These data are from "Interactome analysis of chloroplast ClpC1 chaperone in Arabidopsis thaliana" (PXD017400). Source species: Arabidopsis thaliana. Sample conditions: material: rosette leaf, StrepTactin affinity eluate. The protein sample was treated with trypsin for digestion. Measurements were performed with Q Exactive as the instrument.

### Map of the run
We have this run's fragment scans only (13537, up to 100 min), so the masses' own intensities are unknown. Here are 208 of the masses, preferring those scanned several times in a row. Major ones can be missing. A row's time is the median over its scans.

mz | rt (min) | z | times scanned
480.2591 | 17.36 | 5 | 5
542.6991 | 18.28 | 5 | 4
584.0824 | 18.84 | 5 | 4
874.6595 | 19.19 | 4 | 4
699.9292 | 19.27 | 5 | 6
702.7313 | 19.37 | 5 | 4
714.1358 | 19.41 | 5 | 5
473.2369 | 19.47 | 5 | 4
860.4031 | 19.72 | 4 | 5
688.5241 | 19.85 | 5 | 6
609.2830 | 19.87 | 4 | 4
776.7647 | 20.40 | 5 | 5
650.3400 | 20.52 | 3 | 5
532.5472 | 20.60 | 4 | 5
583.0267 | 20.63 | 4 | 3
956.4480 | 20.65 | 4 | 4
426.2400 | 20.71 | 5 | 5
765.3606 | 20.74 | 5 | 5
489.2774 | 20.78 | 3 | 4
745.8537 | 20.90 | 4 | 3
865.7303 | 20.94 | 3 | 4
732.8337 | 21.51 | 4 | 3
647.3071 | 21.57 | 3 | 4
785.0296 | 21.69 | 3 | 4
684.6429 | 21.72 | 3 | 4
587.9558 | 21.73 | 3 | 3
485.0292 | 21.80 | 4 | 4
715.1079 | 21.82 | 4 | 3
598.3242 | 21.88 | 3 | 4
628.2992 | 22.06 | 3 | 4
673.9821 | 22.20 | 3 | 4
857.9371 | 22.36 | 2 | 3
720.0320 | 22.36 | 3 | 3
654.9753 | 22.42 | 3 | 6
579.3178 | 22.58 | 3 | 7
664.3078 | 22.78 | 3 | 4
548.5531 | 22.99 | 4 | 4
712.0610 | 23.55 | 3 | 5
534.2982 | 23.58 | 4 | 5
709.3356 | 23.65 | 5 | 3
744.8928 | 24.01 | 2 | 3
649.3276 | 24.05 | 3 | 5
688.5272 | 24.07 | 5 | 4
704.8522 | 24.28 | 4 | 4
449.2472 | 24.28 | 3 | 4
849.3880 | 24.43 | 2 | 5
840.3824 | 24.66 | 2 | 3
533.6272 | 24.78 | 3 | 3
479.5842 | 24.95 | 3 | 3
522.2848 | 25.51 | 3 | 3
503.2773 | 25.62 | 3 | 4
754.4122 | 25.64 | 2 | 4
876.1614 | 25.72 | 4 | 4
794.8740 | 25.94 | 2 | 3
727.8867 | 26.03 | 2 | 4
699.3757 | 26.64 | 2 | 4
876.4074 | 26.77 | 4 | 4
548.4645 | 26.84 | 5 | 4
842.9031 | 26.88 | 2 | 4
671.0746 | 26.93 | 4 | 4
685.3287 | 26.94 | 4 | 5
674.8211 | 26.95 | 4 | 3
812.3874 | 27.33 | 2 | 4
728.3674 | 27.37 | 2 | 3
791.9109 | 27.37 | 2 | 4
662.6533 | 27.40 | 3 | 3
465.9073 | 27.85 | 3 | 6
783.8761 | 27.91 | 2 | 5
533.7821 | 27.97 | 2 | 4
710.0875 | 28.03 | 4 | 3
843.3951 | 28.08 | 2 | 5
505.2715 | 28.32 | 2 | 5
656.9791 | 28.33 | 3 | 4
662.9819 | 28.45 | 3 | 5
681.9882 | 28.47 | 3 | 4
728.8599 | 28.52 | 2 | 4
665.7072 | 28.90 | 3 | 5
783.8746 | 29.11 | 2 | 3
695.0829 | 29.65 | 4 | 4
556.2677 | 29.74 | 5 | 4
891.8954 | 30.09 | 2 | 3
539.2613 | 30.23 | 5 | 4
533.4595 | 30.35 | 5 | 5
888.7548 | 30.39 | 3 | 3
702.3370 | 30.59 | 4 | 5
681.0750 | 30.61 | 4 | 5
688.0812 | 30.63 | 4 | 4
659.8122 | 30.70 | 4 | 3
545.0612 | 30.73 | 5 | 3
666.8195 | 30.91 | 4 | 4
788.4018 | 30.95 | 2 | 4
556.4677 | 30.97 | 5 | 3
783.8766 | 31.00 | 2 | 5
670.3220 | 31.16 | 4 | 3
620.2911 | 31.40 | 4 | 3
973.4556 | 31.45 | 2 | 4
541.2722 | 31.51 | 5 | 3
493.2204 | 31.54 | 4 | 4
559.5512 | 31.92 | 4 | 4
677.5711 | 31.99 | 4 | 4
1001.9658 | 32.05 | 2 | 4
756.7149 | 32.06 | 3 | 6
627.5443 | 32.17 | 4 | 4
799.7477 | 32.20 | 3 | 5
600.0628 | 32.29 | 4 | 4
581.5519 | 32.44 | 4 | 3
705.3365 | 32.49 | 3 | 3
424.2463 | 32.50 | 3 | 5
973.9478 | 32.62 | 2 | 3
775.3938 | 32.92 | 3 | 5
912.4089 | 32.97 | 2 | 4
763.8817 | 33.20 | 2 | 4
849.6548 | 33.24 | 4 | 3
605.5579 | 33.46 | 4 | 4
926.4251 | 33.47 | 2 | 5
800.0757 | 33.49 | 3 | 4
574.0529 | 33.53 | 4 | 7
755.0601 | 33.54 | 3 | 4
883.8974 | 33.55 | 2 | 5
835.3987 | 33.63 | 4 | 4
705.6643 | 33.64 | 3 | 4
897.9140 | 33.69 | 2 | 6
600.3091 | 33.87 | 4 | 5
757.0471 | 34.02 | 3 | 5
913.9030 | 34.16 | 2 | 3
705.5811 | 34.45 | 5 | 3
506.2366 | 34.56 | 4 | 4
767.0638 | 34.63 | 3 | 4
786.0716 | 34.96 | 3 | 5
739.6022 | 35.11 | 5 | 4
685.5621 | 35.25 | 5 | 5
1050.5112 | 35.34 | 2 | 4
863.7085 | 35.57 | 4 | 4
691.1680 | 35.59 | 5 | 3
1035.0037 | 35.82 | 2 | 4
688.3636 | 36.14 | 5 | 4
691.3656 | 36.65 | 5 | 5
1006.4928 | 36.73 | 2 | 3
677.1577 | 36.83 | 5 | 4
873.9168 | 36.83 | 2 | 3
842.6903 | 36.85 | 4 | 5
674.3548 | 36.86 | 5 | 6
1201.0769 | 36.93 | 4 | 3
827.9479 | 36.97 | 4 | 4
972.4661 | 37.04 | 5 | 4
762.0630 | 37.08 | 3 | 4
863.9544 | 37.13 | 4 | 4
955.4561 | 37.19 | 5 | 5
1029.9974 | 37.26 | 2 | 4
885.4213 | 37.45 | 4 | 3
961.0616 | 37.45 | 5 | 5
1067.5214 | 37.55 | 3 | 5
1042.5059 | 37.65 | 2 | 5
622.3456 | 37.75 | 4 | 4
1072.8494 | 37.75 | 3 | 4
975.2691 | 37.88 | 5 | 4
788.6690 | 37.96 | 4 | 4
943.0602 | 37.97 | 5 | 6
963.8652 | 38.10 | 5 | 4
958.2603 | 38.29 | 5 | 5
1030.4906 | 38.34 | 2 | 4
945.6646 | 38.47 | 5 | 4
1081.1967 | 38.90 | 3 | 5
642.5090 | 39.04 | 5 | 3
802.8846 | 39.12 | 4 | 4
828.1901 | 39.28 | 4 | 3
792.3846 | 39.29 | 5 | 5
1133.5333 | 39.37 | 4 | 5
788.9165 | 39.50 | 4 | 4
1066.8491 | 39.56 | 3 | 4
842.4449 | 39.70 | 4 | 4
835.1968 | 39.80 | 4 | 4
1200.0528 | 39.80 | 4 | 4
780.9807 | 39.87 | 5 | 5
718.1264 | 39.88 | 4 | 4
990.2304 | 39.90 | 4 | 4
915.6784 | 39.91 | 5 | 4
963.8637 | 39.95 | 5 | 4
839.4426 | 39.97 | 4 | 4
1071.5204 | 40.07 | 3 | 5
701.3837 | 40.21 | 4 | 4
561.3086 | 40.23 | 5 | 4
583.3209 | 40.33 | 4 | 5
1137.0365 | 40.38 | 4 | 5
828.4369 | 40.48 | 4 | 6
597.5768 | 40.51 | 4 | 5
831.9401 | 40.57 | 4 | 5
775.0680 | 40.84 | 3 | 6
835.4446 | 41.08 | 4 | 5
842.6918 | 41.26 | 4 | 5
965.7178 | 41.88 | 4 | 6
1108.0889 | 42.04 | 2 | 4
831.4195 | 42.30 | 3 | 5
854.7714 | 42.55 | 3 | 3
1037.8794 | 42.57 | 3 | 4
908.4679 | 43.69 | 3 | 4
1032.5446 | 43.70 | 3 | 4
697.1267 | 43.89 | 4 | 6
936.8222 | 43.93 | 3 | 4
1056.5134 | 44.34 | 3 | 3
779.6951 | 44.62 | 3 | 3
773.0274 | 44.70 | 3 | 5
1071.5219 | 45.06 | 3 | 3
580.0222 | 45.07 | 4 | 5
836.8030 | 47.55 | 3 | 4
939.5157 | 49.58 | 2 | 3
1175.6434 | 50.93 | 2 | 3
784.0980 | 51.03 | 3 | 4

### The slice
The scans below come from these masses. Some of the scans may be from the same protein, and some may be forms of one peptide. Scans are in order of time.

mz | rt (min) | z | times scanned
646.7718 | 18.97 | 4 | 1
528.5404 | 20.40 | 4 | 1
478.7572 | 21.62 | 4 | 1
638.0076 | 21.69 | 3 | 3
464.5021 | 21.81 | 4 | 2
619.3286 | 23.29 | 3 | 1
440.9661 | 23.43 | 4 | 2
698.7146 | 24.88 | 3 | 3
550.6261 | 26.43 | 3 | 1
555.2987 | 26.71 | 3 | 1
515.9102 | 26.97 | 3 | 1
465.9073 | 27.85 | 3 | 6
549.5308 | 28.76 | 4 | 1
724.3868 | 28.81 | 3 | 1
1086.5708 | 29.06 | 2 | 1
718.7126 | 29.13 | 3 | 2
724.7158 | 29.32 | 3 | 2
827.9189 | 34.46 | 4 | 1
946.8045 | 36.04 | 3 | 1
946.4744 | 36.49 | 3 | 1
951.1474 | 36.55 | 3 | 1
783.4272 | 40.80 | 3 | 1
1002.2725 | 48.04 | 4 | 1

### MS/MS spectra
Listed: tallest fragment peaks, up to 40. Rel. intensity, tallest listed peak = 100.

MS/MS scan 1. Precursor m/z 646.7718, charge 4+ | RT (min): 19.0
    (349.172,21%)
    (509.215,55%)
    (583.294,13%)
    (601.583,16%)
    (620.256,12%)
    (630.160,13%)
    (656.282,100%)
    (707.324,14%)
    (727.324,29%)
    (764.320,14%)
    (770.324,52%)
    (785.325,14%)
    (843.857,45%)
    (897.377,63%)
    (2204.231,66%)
Assignments:
y5	656.282
y4	509.215
b13++	770.324
b14++	843.857
y6	727.324
Peptide call: FGDENERSRAM(+15.99)TEM(+15.99)NGAFC(+57.02)SSR
Certainty: about even, 60%
From: Polyadenylate-binding protein RBP47A (RBP47A, F4I3B3), if the peptide is right

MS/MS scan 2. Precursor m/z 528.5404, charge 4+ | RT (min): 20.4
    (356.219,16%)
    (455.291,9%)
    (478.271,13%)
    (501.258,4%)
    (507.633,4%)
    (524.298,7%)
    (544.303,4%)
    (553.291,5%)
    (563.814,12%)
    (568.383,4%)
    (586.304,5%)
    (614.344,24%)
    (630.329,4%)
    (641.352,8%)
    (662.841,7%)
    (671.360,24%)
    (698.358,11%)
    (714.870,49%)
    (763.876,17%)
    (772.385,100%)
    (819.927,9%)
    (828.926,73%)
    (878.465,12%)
Assignments:
y14++	772.385
y15++	828.926
y13++	714.870
y11++	614.344
y12++	671.360
y14-NH3++	763.876
y4	478.271
y10++	563.814
y16++	878.465
y6	698.358
y15-H2O++	819.927
b5	455.291
y5	641.352
y12-NH3++	662.841
b6	568.383
Peptide call: GAKVVIDSNTGRSKGYGFVR
Certainty: almost certain, 99%
From: Polyadenylate-binding protein RBP47A (RBP47A, F4I3B3)

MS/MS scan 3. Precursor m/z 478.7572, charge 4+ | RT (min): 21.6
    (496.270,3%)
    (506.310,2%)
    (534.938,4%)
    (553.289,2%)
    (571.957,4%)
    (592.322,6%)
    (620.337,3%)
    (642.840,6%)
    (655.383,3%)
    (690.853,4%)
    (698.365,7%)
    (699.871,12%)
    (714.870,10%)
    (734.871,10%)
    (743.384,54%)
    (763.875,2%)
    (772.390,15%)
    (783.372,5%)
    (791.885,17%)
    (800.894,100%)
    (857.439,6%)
Assignments:
y14++	800.894
y13++	743.384
y14-H2O++	791.885
y12++	699.871
y13-NH3++	734.871
y6	698.365
y11++	642.840
y10++	592.322
y15++	857.439
y12-H2O++	690.853
y15+++	571.957
b5-H2O	496.270
Peptide call: VVIDSNTGRSK(+57.02)GYGFVR
Certainty: less likely, 35%
From: Polyadenylate-binding protein RBP47A (RBP47A, F4I3B3) (or a close relative), if the peptide is right

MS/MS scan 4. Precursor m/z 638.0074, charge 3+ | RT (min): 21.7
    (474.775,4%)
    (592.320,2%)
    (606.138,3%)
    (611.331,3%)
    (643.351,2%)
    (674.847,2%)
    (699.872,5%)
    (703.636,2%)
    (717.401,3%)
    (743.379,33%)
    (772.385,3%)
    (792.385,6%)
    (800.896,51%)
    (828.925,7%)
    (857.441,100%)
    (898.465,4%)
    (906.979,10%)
Assignments:
y15++	857.441
y14++	800.896
y13++	743.379
y16++	906.979
y14-NH3++	792.385
y12++	699.872
y16-NH3++	898.465
y10++	592.320
Peptide call: VVIDSNTGRSK(+57.02)GYGFVR
Certainty: less likely, 35%
From: Polyadenylate-binding protein RBP47A (RBP47A, F4I3B3) (or a close relative), if the peptide is right

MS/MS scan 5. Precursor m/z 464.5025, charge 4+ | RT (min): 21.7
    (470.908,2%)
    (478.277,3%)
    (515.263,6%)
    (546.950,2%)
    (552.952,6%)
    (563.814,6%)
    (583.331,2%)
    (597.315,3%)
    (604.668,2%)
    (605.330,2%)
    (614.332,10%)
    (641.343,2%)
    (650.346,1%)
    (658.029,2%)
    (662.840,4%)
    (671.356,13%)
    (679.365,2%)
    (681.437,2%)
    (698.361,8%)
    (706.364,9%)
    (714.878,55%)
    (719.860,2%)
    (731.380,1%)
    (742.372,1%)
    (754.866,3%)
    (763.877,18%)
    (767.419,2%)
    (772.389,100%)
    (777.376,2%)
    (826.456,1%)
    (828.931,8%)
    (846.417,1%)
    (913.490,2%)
Against scan 2, the neutral mass is about 256.15 Da lighter. Recurring here: that scan's y5, y6, y10++, y11++, y12++, y13++, y14++ and y15++.
Assignments:
y14++	772.389
y13++	714.878
y14-NH3++	763.877
y12++	671.356
y11++	614.332
y13-NH3++	706.364
y15++	828.931
y6	698.361
y10++	563.814
y15+++	552.952
b10++	515.263
y12-NH3++	662.840
y4	478.277
y8	913.490
y11-H2O++	605.330
y5	641.343
y7	826.456
Peptide call: VVIDSNTGRSKGYGFVR
Certainty: almost certain, 99%
From: Polyadenylate-binding protein RBP47A (RBP47A, F4I3B3) (or a close relative)

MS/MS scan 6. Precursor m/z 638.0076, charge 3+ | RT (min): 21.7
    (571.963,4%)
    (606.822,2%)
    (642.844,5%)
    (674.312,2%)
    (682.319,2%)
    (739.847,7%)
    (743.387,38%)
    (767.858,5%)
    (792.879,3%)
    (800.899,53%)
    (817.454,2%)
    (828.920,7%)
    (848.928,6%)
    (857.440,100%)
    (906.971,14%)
Assignments:
y15++	857.440
y14++	800.899
y13++	743.387
y16++	906.971
y15-NH3++	848.928
y11++	642.844
y15+++	571.963
Peptide call: VVIDSNTGRSK(+57.02)GYGFVR
Certainty: less likely, 35%
From: Polyadenylate-binding protein RBP47A (RBP47A, F4I3B3) (or a close relative), if the peptide is right

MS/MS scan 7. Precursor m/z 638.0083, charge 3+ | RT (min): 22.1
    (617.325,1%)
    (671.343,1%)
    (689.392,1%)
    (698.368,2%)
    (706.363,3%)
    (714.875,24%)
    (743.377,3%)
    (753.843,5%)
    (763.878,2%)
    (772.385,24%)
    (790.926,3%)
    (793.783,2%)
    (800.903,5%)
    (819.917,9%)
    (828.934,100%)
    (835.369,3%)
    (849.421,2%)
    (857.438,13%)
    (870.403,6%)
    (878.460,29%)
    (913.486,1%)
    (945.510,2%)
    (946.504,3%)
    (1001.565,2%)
Assignments:
y15++	828.934
y16++	878.460
y14++	772.385
y13++	714.875
b15++	819.917
y13-NH3++	706.363
y14-NH3++	763.878
y6	698.368
y8	913.486
y12++	671.343
Peptide call: (+57.02)-VVIDSNTGRSKGYGFVR
Certainty: about even, 40%
From: Polyadenylate-binding protein RBP47A (RBP47A, F4I3B3) (or a close relative), if the peptide is right

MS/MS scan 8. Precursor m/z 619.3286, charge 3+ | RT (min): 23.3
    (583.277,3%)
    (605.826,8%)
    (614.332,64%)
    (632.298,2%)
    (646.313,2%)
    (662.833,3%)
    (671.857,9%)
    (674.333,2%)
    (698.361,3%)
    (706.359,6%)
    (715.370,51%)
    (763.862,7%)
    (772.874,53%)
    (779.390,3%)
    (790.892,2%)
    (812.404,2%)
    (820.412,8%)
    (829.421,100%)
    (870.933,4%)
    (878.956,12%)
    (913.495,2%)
Relative to scan 5, this peptide measures about 0.98 Da heavier. Shared peaks include that scan's y6, y8 and y11++. Shifted by that mass, divided by the ion's charge: that scan's y12++ to 671.857, y13++ to 715.370, y14++ to 772.874, y15++ to 829.421.
Assignments:
y15++	829.421
y11++	614.332
y14++	772.874
y13++	715.370
y16++	878.956
y12++	671.857
y15-H2O++	820.412
y11-NH3++	605.826
y14-H2O++	763.862
y13-H2O++	706.359
y12-H2O++	662.833
y6	698.361
y8	913.495
Peptide call: VVIDSN(+0.98)TGRSKGYGFVR
Certainty: almost certain, 98%
From: Polyadenylate-binding protein RBP47A (RBP47A, F4I3B3) (or a close relative)

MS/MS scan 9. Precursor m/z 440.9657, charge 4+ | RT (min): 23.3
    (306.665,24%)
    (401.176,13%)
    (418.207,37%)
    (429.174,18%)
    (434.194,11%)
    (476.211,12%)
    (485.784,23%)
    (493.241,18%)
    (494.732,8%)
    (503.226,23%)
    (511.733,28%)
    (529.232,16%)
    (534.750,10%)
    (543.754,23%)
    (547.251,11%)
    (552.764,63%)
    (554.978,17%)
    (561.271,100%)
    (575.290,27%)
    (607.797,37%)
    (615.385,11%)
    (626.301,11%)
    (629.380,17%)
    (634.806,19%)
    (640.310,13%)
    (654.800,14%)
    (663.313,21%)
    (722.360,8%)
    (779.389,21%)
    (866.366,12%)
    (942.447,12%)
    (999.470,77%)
Assignments:
y9++	561.271
y9-NH3++	552.764
y3	418.207
b11++	607.797
y8++	511.733
y8-NH3++	503.226
y11++	663.313
y10++	634.806
b5	493.241
y4-H2O	529.232
y11-NH3++	654.800
y3-NH3	401.176
b6	640.310
b5-NH3	476.211
y7	866.366
y10-NH3++	626.301
y4	547.251
b7-NH3	722.360
Peptide call: SKGYGFVRFGDENER
Certainty: almost certain, 99%
From: Polyadenylate-binding protein RBP47A (RBP47A, F4I3B3) (or a close relative)

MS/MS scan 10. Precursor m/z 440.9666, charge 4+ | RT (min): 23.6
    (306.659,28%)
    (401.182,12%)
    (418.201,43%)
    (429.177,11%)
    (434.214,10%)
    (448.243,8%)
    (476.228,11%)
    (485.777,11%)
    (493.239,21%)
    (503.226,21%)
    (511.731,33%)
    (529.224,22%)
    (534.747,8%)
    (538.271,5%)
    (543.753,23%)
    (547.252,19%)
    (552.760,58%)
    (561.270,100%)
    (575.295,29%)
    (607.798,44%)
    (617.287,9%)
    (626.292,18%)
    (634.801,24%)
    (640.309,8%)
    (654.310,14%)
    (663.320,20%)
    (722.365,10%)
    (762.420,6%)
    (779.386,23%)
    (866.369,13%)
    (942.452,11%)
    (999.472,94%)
Same precursor as scan 9 and at about the same time. Shared peaks include that scan's b11++, y3, y4, y7, y8++, y9++, y10++ and y11++.
Assignments:
y9++	561.270
y9-NH3++	552.760
b11++	607.798
y3	418.201
y8++	511.731
y10++	634.801
b5	493.239
y8-NH3++	503.226
y11++	663.320
y4	547.252
y10-NH3++	626.292
y11-H2O++	654.310
y7	866.369
y3-NH3	401.182
internal-RFGD	476.228
b7-NH3	722.365
b8++	448.243
b6	640.309
Peptide call: SKGYGFVRFGDENER
Certainty: almost certain, 99%
From: Polyadenylate-binding protein RBP47A (RBP47A, F4I3B3) (or a close relative)

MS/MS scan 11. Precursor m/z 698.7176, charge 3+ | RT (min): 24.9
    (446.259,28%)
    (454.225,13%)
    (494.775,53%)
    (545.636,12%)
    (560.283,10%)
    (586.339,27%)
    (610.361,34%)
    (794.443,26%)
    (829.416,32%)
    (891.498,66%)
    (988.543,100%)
Assignments:
y9	988.543
y8	891.498
y9++	494.775
y8++	446.259
Peptide call: ASVASSTTLISSPSSRVFPAK picked at isotope +1
Certainty: less likely, 35%
From: 2-Cys peroxiredoxin BAS1, chloroplastic (BAS1, Q96291), if the peptide is right

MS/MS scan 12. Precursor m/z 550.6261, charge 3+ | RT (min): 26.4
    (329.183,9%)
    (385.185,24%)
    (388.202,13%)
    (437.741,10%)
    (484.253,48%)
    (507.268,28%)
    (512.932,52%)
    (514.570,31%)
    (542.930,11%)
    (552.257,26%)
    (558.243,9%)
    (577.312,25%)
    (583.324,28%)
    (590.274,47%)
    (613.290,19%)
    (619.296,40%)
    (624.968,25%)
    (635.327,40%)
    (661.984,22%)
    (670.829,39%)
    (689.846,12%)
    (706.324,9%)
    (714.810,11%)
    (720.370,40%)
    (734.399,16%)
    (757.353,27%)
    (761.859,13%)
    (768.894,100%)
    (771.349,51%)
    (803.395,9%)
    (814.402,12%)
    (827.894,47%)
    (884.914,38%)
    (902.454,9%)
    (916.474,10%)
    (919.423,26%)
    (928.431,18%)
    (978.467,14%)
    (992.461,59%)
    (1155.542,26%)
Assignments:
y14++	768.894
y14+++	512.932
y13++	720.370
y5	635.327
y12++	670.829
y4	507.268
y10	1155.542
y6	734.399
b9	916.474
Peptide call: IPVGKGC(+57.02)GFVQFANR
Certainty: almost certain, 99%
From: Polyadenylate-binding protein RBP47A (RBP47A, F4I3B3)

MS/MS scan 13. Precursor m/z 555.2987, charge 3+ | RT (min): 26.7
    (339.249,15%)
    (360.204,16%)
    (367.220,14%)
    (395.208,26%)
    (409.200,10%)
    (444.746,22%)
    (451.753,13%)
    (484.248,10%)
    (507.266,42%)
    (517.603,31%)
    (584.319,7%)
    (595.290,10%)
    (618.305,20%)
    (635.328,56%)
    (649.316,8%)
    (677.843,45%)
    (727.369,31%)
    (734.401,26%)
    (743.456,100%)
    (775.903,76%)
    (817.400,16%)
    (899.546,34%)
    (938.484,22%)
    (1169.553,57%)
Compared with scan 12, the neutral mass is about 14.02 Da heavier. The peaks in common include that scan's y4, y5 and y6. Shifted by that mass, divided by the ion's charge: scan 12's y10 to 1169.553, y12++ to 677.843, y13++ to 727.369, y14++ to 775.903, y14+++ to 517.603.
Assignments:
y14++	775.903
y10	1169.553
y5	635.328
y12++	677.843
y4	507.266
y14+++	517.603
y13++	727.369
y6	734.401
y8	938.484
y5-NH3	618.305
y3	360.204
y11++	649.316
Peptide call: IPVGKGC(+71.04)GFVQFANR
Certainty: more likely than not, 75%
From: Polyadenylate-binding protein RBP47A (RBP47A, F4I3B3), if the peptide is right

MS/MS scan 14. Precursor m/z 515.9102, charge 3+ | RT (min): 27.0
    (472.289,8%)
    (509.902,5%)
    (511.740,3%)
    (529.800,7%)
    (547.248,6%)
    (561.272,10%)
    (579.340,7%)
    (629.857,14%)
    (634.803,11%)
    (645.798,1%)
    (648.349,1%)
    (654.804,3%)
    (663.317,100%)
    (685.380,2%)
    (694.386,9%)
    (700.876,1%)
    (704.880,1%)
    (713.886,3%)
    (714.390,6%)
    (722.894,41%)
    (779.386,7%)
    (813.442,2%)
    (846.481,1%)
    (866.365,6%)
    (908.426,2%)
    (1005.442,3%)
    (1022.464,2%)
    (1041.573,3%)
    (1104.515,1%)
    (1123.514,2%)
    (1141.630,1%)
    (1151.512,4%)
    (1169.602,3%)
Compared with scan 9, the neutral mass is about 215.12 Da lighter. Recurring here: that scan's y4, y7, y8++, y9++, y10++ and y11++.
Assignments:
y11++	663.317
y10++	634.803
y9++	561.272
y7	866.365
y4	547.248
precursor-H2O+++	509.902
y8-NH3	1005.442
y11-NH3++	654.804
y8++	511.740
y8	1022.464
y9-NH3	1104.515
Peptide call: GYGFVRFGDENER
Certainty: almost certain, 99%
From: Polyadenylate-binding protein RBP47A (RBP47A, F4I3B3) (or a close relative)

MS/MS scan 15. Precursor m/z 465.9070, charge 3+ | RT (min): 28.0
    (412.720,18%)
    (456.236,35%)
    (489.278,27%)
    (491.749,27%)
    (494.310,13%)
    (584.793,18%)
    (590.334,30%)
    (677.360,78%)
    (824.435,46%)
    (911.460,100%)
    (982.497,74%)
Assignments:
y8	911.460
y6	677.360
y9	982.497
y7	824.435
y8++	456.236
y5	590.334
y4	489.278
y9++	491.749
y7++	412.720
y10++	584.793
Peptide call: LNWASFSTGEKR
Certainty: about even, 50%
Could also be: INWASFSTGEKR [about even, 50%]
From: Polyadenylate-binding protein RBP47A (RBP47A, F4I3B3) (or a close relative)

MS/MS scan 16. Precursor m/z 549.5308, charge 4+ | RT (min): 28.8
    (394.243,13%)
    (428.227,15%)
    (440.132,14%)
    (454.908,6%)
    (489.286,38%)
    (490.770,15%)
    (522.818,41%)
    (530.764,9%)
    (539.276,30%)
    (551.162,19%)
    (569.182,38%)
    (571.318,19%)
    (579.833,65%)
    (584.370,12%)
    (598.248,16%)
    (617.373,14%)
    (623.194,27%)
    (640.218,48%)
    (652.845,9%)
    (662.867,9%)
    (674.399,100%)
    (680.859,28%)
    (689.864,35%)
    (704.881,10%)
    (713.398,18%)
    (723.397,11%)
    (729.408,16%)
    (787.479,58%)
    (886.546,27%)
Assignments:
y6	674.399
y11++	579.833
y7	787.479
b6	640.218
y10++	522.818
b5	569.182
y4	489.286
b6-NH3	623.194
y8	886.546
b5-H2O	551.162
y11-NH3++	571.318
y14-NH3++	713.398
y5	617.373
b4	440.132
y7++	394.243
Peptide call: QSAEEAIGNLNGTVIGKNTVR plus an aluminium ion in place of three protons (+23.958 Da), site not determined
Certainty: highly likely, 90%
From: Polyadenylate-binding protein RBP47A (RBP47A, F4I3B3)

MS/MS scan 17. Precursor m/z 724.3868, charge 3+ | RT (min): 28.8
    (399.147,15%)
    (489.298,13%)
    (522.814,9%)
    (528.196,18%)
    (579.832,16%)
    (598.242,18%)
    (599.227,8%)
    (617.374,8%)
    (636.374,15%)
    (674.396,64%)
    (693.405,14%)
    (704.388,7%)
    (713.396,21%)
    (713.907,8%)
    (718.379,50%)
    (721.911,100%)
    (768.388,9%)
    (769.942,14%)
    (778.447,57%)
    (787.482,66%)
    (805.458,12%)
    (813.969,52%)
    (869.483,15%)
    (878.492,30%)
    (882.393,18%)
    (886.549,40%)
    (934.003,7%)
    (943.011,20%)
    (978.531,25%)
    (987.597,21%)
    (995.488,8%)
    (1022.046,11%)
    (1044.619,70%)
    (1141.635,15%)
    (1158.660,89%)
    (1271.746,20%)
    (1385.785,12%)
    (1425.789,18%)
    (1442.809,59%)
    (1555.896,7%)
Relative to scan 16, this peptide measures about 23.96 Da lighter. Recurring here: that scan's y5, y6, y7, y8, y10++ and y11++.
Assignments:
y14++	721.911
y11	1158.660
y10	1044.619
y7	787.482
y6	674.396
y14	1442.809
y15++	778.447
y16++	813.969
precursor-H2O+++	718.379
y8	886.549
y17++	878.492
y19++	978.531
y9	987.597
y14-NH3++	713.396
y12	1271.746
y18++	943.011
b9-H2O	882.393
y14-NH3	1425.789
b5-NH3	528.196
b6-H2O	598.242
y11++	579.832
y11-NH3	1141.635
y12++	636.374
y17-H2O++	869.483
y15-NH3++	769.942
y13	1385.785
y16-NH3++	805.458
y20++	1022.046
y10++	522.814
y5	617.374
b6-NH3	599.227
b10-H2O	995.488
y18-H2O++	934.003
y15	1555.896
Peptide call: QSAEEAIGNLNGTVIGKNTVR
Certainty: almost certain, 99%
From: Polyadenylate-binding protein RBP47A (RBP47A, F4I3B3)

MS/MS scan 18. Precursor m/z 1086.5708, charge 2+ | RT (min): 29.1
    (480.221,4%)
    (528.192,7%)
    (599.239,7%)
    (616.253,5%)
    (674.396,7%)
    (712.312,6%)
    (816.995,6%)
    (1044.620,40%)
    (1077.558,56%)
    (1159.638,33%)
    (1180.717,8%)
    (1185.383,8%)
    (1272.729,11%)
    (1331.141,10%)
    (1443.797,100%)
Relative to scan 17, the neutral mass is about 0.99 Da heavier. The peaks in common include that scan's y6 and y10. Moved by the same mass: scan 17's y11 to 1159.638, y12 to 1272.729, y14 to 1443.797.
Assignments:
y14	1443.797
precursor-H2O++	1077.558
y10	1044.620
y11	1159.638
y12	1272.729
b5-NH3	528.192
b6-NH3	599.239
y6	674.396
b7-NH3	712.312
b6	616.253
Peptide call: QSAEEAIGNLN(+0.98)GTVIGKNTVR
Certainty: highly likely, 90%
From: Polyadenylate-binding protein RBP47A (RBP47A, F4I3B3)

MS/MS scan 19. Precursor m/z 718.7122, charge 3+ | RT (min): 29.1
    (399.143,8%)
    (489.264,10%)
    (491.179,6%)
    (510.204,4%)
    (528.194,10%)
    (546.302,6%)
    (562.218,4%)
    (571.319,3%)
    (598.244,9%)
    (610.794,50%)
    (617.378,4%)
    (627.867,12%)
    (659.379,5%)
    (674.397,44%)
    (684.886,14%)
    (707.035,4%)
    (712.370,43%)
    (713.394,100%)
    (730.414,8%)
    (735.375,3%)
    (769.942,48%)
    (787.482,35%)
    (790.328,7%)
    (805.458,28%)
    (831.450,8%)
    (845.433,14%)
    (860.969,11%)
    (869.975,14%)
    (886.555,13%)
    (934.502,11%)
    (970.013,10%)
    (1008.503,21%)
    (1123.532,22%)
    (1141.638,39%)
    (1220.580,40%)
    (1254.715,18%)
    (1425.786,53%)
Against scan 17, the neutral mass is about 17.02 Da lighter. Recurring here: scan 17's y5, y6, y7 and y8. Shifted by that mass, divided by the ion's charge: that scan's y11 to 1141.638, y11++ to 571.319, y12 to 1254.715, y12++ to 627.867, y14 to 1425.786.
Assignments:
y14++	713.394
y14	1425.786
y15++	769.942
y6	674.397
y11	1141.638
y7	787.482
y16++	805.458
y12	1254.715
y13++	684.886
y17++	869.975
y8	886.555
y12++	627.867
y17-H2O++	860.969
y18++	934.502
b5-NH3	528.194
y19++	970.013
b6-H2O	598.244
y5	617.378
y11++	571.319
Peptide call: QSAEEAIGNLN(-17.03)GTVIGKNTVR
Certainty: more likely than not, 70%
From: Polyadenylate-binding protein RBP47A (RBP47A, F4I3B3), if the peptide is right

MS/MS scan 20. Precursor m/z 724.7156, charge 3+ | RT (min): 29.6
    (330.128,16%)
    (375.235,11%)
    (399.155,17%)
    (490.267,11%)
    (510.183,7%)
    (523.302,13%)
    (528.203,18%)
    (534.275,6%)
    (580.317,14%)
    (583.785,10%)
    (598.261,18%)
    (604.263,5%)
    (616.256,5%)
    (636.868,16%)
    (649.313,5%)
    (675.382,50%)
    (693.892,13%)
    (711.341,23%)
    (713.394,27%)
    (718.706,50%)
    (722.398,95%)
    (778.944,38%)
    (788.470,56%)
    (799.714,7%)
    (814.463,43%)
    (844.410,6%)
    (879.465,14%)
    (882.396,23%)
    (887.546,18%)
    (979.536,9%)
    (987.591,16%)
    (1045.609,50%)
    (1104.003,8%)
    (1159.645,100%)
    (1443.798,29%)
The same neutral mass as scan 18, in a different charge state. A modification may sit on another residue here, which would move the fragments between the two sites. Recurring here: scan 18's b6, y11 and y14.
Assignments:
y11	1159.645
y14++	722.398
y7	788.470
precursor-H2O+++	718.706
y6	675.382
y10	1045.609
y16++	814.463
y15++	778.944
y14	1443.798
y14-H2O++	713.394
b9-H2O	882.396
b7-H2O	711.341
b5-NH3	528.203
y8	887.546
b4-NH3	399.155
internal-AEE	330.128
y12++	636.868
y11++	580.317
y13++	693.892
y10++	523.302
y4	490.267
y3	375.235
b6	616.256
Peptide call: QSAEEAIGNLNGTVIGKN(+0.98)TVR
Certainty: almost certain, 98%
From: Polyadenylate-binding protein RBP47A (RBP47A, F4I3B3)

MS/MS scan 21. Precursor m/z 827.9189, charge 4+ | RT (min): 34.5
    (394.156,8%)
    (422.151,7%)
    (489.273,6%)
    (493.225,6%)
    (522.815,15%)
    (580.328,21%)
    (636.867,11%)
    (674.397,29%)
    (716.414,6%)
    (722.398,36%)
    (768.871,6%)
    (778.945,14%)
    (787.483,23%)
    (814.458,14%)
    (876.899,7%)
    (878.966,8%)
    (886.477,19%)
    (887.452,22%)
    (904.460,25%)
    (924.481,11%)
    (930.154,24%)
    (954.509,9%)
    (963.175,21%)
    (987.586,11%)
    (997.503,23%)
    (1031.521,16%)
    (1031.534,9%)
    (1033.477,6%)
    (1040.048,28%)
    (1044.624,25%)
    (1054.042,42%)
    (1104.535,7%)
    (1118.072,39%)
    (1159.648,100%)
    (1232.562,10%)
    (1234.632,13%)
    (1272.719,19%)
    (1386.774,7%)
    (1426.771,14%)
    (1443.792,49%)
Compared with scan 18, the neutral mass is about 1136.52 Da heavier. Recurring here: scan 18's y6, y10, y11, y12 and y14.
Assignments:
y11	1159.648
y14	1443.792
y14++	722.398
y6	674.397
y10	1044.624
y26+++	930.154
y7	787.483
y25+++	887.452
y11++	580.328
y27+++	963.175
y12	1272.719
y10++	522.815
y16++	814.458
y15++	778.945
y14-NH3	1426.771
y9	987.586
y12++	636.867
a4	394.156
y17++	878.966
y13	1386.774
b4	422.151
b16++	876.899
y4	489.273
Peptide call: GC(+57.02)GFVQFANRQSAEEAIGNLN(+0.98)GTVIGKNTVR
Certainty: almost certain, 99%
From: Polyadenylate-binding protein RBP47A (RBP47A, F4I3B3)

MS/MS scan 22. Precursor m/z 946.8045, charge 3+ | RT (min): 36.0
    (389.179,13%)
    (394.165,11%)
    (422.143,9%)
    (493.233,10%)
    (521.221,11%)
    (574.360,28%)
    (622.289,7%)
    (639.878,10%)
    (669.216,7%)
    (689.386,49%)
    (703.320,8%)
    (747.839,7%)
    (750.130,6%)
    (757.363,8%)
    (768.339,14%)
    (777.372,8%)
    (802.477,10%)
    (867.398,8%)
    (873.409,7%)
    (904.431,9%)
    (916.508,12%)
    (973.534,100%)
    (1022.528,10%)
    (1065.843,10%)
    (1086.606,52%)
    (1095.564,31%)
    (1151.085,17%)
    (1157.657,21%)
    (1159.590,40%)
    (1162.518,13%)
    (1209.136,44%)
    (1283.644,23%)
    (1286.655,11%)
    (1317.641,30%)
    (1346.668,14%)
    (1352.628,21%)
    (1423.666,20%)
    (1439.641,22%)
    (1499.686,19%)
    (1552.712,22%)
Against scan 21, this peptide measures about 470.25 Da lighter. Shared peaks include that scan's b4. Moved by the same mass: that scan's y10 to 574.360 (y6 here), y11 to 689.386 (y7 here), y12 to 802.477 (y8 here), y13 to 916.508 (y9 here), y14 to 973.534 (y10 here).
Assignments:
y10	973.534
y11	1086.606
y7	689.386
y23++	1209.136
y22++	1159.590
y21++	1095.564
y6	574.360
b14	1552.712
y12	1157.657
b12	1352.628
b13	1423.666
y22-NH3++	1151.085
b26++	1346.668
b14-NH3++	768.339
y9	916.508
b5	521.221
y8	802.477
b4	422.143
b8	867.398
b13-H2O++	703.320
Peptide call: GC(+57.02)GFVQFANRQSAEEAIGNLN(+0.98)GTVIGK
Certainty: almost certain, 98%
From: Polyadenylate-binding protein RBP47A (RBP47A, F4I3B3)

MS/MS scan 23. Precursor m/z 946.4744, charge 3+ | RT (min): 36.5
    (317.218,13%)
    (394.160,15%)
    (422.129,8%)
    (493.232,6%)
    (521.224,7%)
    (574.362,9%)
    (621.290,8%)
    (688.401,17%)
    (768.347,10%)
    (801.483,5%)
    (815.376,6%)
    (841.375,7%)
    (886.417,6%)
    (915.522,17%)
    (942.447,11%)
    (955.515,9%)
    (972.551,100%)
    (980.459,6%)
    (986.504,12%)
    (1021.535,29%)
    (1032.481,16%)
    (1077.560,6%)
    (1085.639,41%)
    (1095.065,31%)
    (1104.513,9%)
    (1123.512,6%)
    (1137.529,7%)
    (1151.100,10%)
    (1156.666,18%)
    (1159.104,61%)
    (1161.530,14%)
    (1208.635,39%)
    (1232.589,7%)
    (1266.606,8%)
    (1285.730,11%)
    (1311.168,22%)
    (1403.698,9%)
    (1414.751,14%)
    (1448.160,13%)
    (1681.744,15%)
Compared with scan 22, this peptide measures about 0.99 Da lighter. The peaks in common include scan 22's b5 and y6. Shifted by that mass: scan 22's y7 to 688.401, y8 to 801.483, y9 to 915.522, y10 to 972.551, y11 to 1085.639.
Assignments:
y10	972.551
y22++	1159.104
y11	1085.639
y23++	1208.635
y21++	1095.065
y20++	1021.535
y12	1156.666
y9	915.522
y7	688.401
b15	1681.744
y14	1414.751
y3	317.218
y13	1285.730
b14-NH3++	768.347
y10-NH3	955.515
y6	574.362
b15++	841.375
b5	521.224
b10	1137.529
b21-H2O++	1123.512
y8	801.483
Peptide call: GC(+57.02)GFVQFANRQSAEEAIGNLNGTVIGK
Certainty: almost certain, 99%
From: Polyadenylate-binding protein RBP47A (RBP47A, F4I3B3)

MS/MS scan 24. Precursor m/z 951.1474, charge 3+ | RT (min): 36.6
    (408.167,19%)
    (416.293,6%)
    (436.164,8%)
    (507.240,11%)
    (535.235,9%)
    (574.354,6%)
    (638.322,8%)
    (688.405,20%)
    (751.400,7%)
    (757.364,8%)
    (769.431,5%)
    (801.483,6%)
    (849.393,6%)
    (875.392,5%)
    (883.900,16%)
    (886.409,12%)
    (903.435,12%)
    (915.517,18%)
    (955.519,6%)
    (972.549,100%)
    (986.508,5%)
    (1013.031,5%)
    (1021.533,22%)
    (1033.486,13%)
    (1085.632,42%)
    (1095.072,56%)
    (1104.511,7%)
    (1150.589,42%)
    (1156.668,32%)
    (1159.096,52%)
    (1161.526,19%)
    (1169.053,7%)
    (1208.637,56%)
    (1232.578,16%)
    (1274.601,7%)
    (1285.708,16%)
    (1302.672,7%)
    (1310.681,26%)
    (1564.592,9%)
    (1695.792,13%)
Against scan 23, this peptide measures about 14.02 Da heavier. The peaks in common include scan 23's y10, y11, y12, y13, y20++, y21++, y22++ and y23++. Shifted by that mass: scan 23's b5 to 535.235.
Assignments:
y10	972.549
y23++	1208.637
y21++	1095.072
y22++	1159.096
y22-NH3++	1150.589
y11	1085.632
y12	1156.668
y25++	1310.681
y20++	1021.533
y7	688.405
a4	408.167
y9	915.517
y13	1285.708
b16++	883.900
a5	507.240
b5	535.235
b4	436.164
y6	574.354
y8	801.483
y10-NH3	955.519
y4	416.293
b16-NH3++	875.392
y20-NH3++	1013.031
Peptide call: GC(+71.04)GFVQFANRQSAEEAIGNLNGTVIGK
Certainty: more likely than not, 70%
From: Polyadenylate-binding protein RBP47A (RBP47A, F4I3B3), if the peptide is right

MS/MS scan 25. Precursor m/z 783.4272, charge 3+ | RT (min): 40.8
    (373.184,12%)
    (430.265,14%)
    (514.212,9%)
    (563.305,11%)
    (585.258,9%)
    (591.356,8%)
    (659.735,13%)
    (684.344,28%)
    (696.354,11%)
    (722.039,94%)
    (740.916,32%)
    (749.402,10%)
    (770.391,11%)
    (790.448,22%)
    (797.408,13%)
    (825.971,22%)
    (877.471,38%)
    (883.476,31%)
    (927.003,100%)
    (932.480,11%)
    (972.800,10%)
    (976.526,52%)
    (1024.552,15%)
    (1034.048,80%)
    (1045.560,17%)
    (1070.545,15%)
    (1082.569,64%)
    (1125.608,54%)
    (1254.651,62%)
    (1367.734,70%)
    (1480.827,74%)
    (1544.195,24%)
Assignments:
y17++	927.003
y19++	1034.048
y13	1480.827
y12	1367.734
y20++	1082.569
y11	1254.651
y10	1125.608
y18++	976.526
y13++	740.916
y16++	883.476
y14++	790.448
y15++	825.971
y9	1024.552
y4	430.265
y10++	563.305
internal-PDVSD	514.212
Peptide call: LAPDVSDAVLLETFAGRYPSVK
Certainty: almost certain, 99%
From: Polyadenylate-binding protein RBP47A (RBP47A, F4I3B3)

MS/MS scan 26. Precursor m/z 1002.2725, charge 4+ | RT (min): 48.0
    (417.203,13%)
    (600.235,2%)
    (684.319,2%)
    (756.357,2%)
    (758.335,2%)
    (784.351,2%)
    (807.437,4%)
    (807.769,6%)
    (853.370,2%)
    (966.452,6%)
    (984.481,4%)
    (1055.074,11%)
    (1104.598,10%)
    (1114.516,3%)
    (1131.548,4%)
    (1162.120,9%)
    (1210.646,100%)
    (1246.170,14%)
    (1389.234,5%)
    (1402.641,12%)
Assignments:
y23++	1210.646
y24++	1246.170
b14	1402.641
y20++	1055.074
y21++	1104.598
y22++	1162.120
b10-H2O	966.452
y23+++ iso1	807.769
b10	984.481
b11	1131.548
y23+++	807.437
b11-NH3	1114.516
b9-H2O	853.370
a8	756.357
b8	784.351
Peptide call: ASENGPDLSIFVGDLAPDVSDAVLLETFAGRYPSVKGAK
Certainty: about even, 60%
From: Polyadenylate-binding protein RBP47A (RBP47A, F4I3B3), if the peptide is right

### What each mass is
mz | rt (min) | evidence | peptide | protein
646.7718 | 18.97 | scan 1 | FGDENERSRAM(+15.99)TEM(+15.99)NGAFC(+57.02)SSR (uncertain) | RBP47A, if the peptide is right
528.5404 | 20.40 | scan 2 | GAKVVIDSNTGRSKGYGFVR | RBP47A
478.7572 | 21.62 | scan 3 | VVIDSNTGRSK(+57.02)GYGFVR (only a guess) | RBP47A (or a close relative), if the peptide is right
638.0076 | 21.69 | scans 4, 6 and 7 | (+57.02)-VVIDSNTGRSKGYGFVR (only a guess) | RBP47A (or a close relative), if the peptide is right
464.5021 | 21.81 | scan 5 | VVIDSNTGRSKGYGFVR | RBP47A (or a close relative)
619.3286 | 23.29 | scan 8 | VVIDSN(+0.98)TGRSKGYGFVR | RBP47A (or a close relative)
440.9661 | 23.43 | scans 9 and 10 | SKGYGFVRFGDENER | RBP47A (or a close relative)
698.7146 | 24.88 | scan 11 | ASVASSTTLISSPSSRVFPAK picked at isotope +1 (only a guess) | BAS1, if the peptide is right
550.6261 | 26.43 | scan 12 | IPVGKGC(+57.02)GFVQFANR | RBP47A
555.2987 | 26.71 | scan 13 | IPVGKGC(+71.04)GFVQFANR (uncertain) | RBP47A, if the peptide is right
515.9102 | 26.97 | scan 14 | GYGFVRFGDENER | RBP47A (or a close relative)
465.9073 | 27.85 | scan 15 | LNWASFSTGEKR (I or L uncertain) | RBP47A (or a close relative)
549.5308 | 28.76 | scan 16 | QSAEEAIGNLNGTVIGKNTVR plus an aluminium ion in place of three protons (+23.958 Da), site not determined | RBP47A
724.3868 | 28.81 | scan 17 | QSAEEAIGNLNGTVIGKNTVR | RBP47A
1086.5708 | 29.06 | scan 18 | QSAEEAIGNLN(+0.98)GTVIGKNTVR | RBP47A
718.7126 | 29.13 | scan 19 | QSAEEAIGNLN(-17.03)GTVIGKNTVR (uncertain) | RBP47A, if the peptide is right
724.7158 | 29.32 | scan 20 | QSAEEAIGNLNGTVIGKN(+0.98)TVR | RBP47A
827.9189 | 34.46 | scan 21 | GC(+57.02)GFVQFANRQSAEEAIGNLN(+0.98)GTVIGKNTVR | RBP47A
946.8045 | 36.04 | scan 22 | GC(+57.02)GFVQFANRQSAEEAIGNLN(+0.98)GTVIGK | RBP47A
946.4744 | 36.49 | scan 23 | GC(+57.02)GFVQFANRQSAEEAIGNLNGTVIGK | RBP47A
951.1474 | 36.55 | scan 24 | GC(+71.04)GFVQFANRQSAEEAIGNLNGTVIGK (uncertain) | RBP47A, if the peptide is right
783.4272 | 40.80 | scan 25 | LAPDVSDAVLLETFAGRYPSVK | RBP47A
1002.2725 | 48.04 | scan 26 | ASENGPDLSIFVGDLAPDVSDAVLLETFAGRYPSVKGAK (uncertain) | RBP47A, if the peptide is right

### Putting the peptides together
- Scans 2, 5, 8, 9, 10, 12, 14, 15, 16, 17, 18, 20, 21, 22, 23 and 25: 10 peptides of Polyadenylate-binding protein RBP47A (RBP47A, F4I3B3). These scans cover residues 194-205, 220-268 and 358-393 of its 445 residues. 4 of the peptides could also come from a close relative. Scans 1, 3, 4, 6, 7, 13, 19, 24 and 26 may belong here too.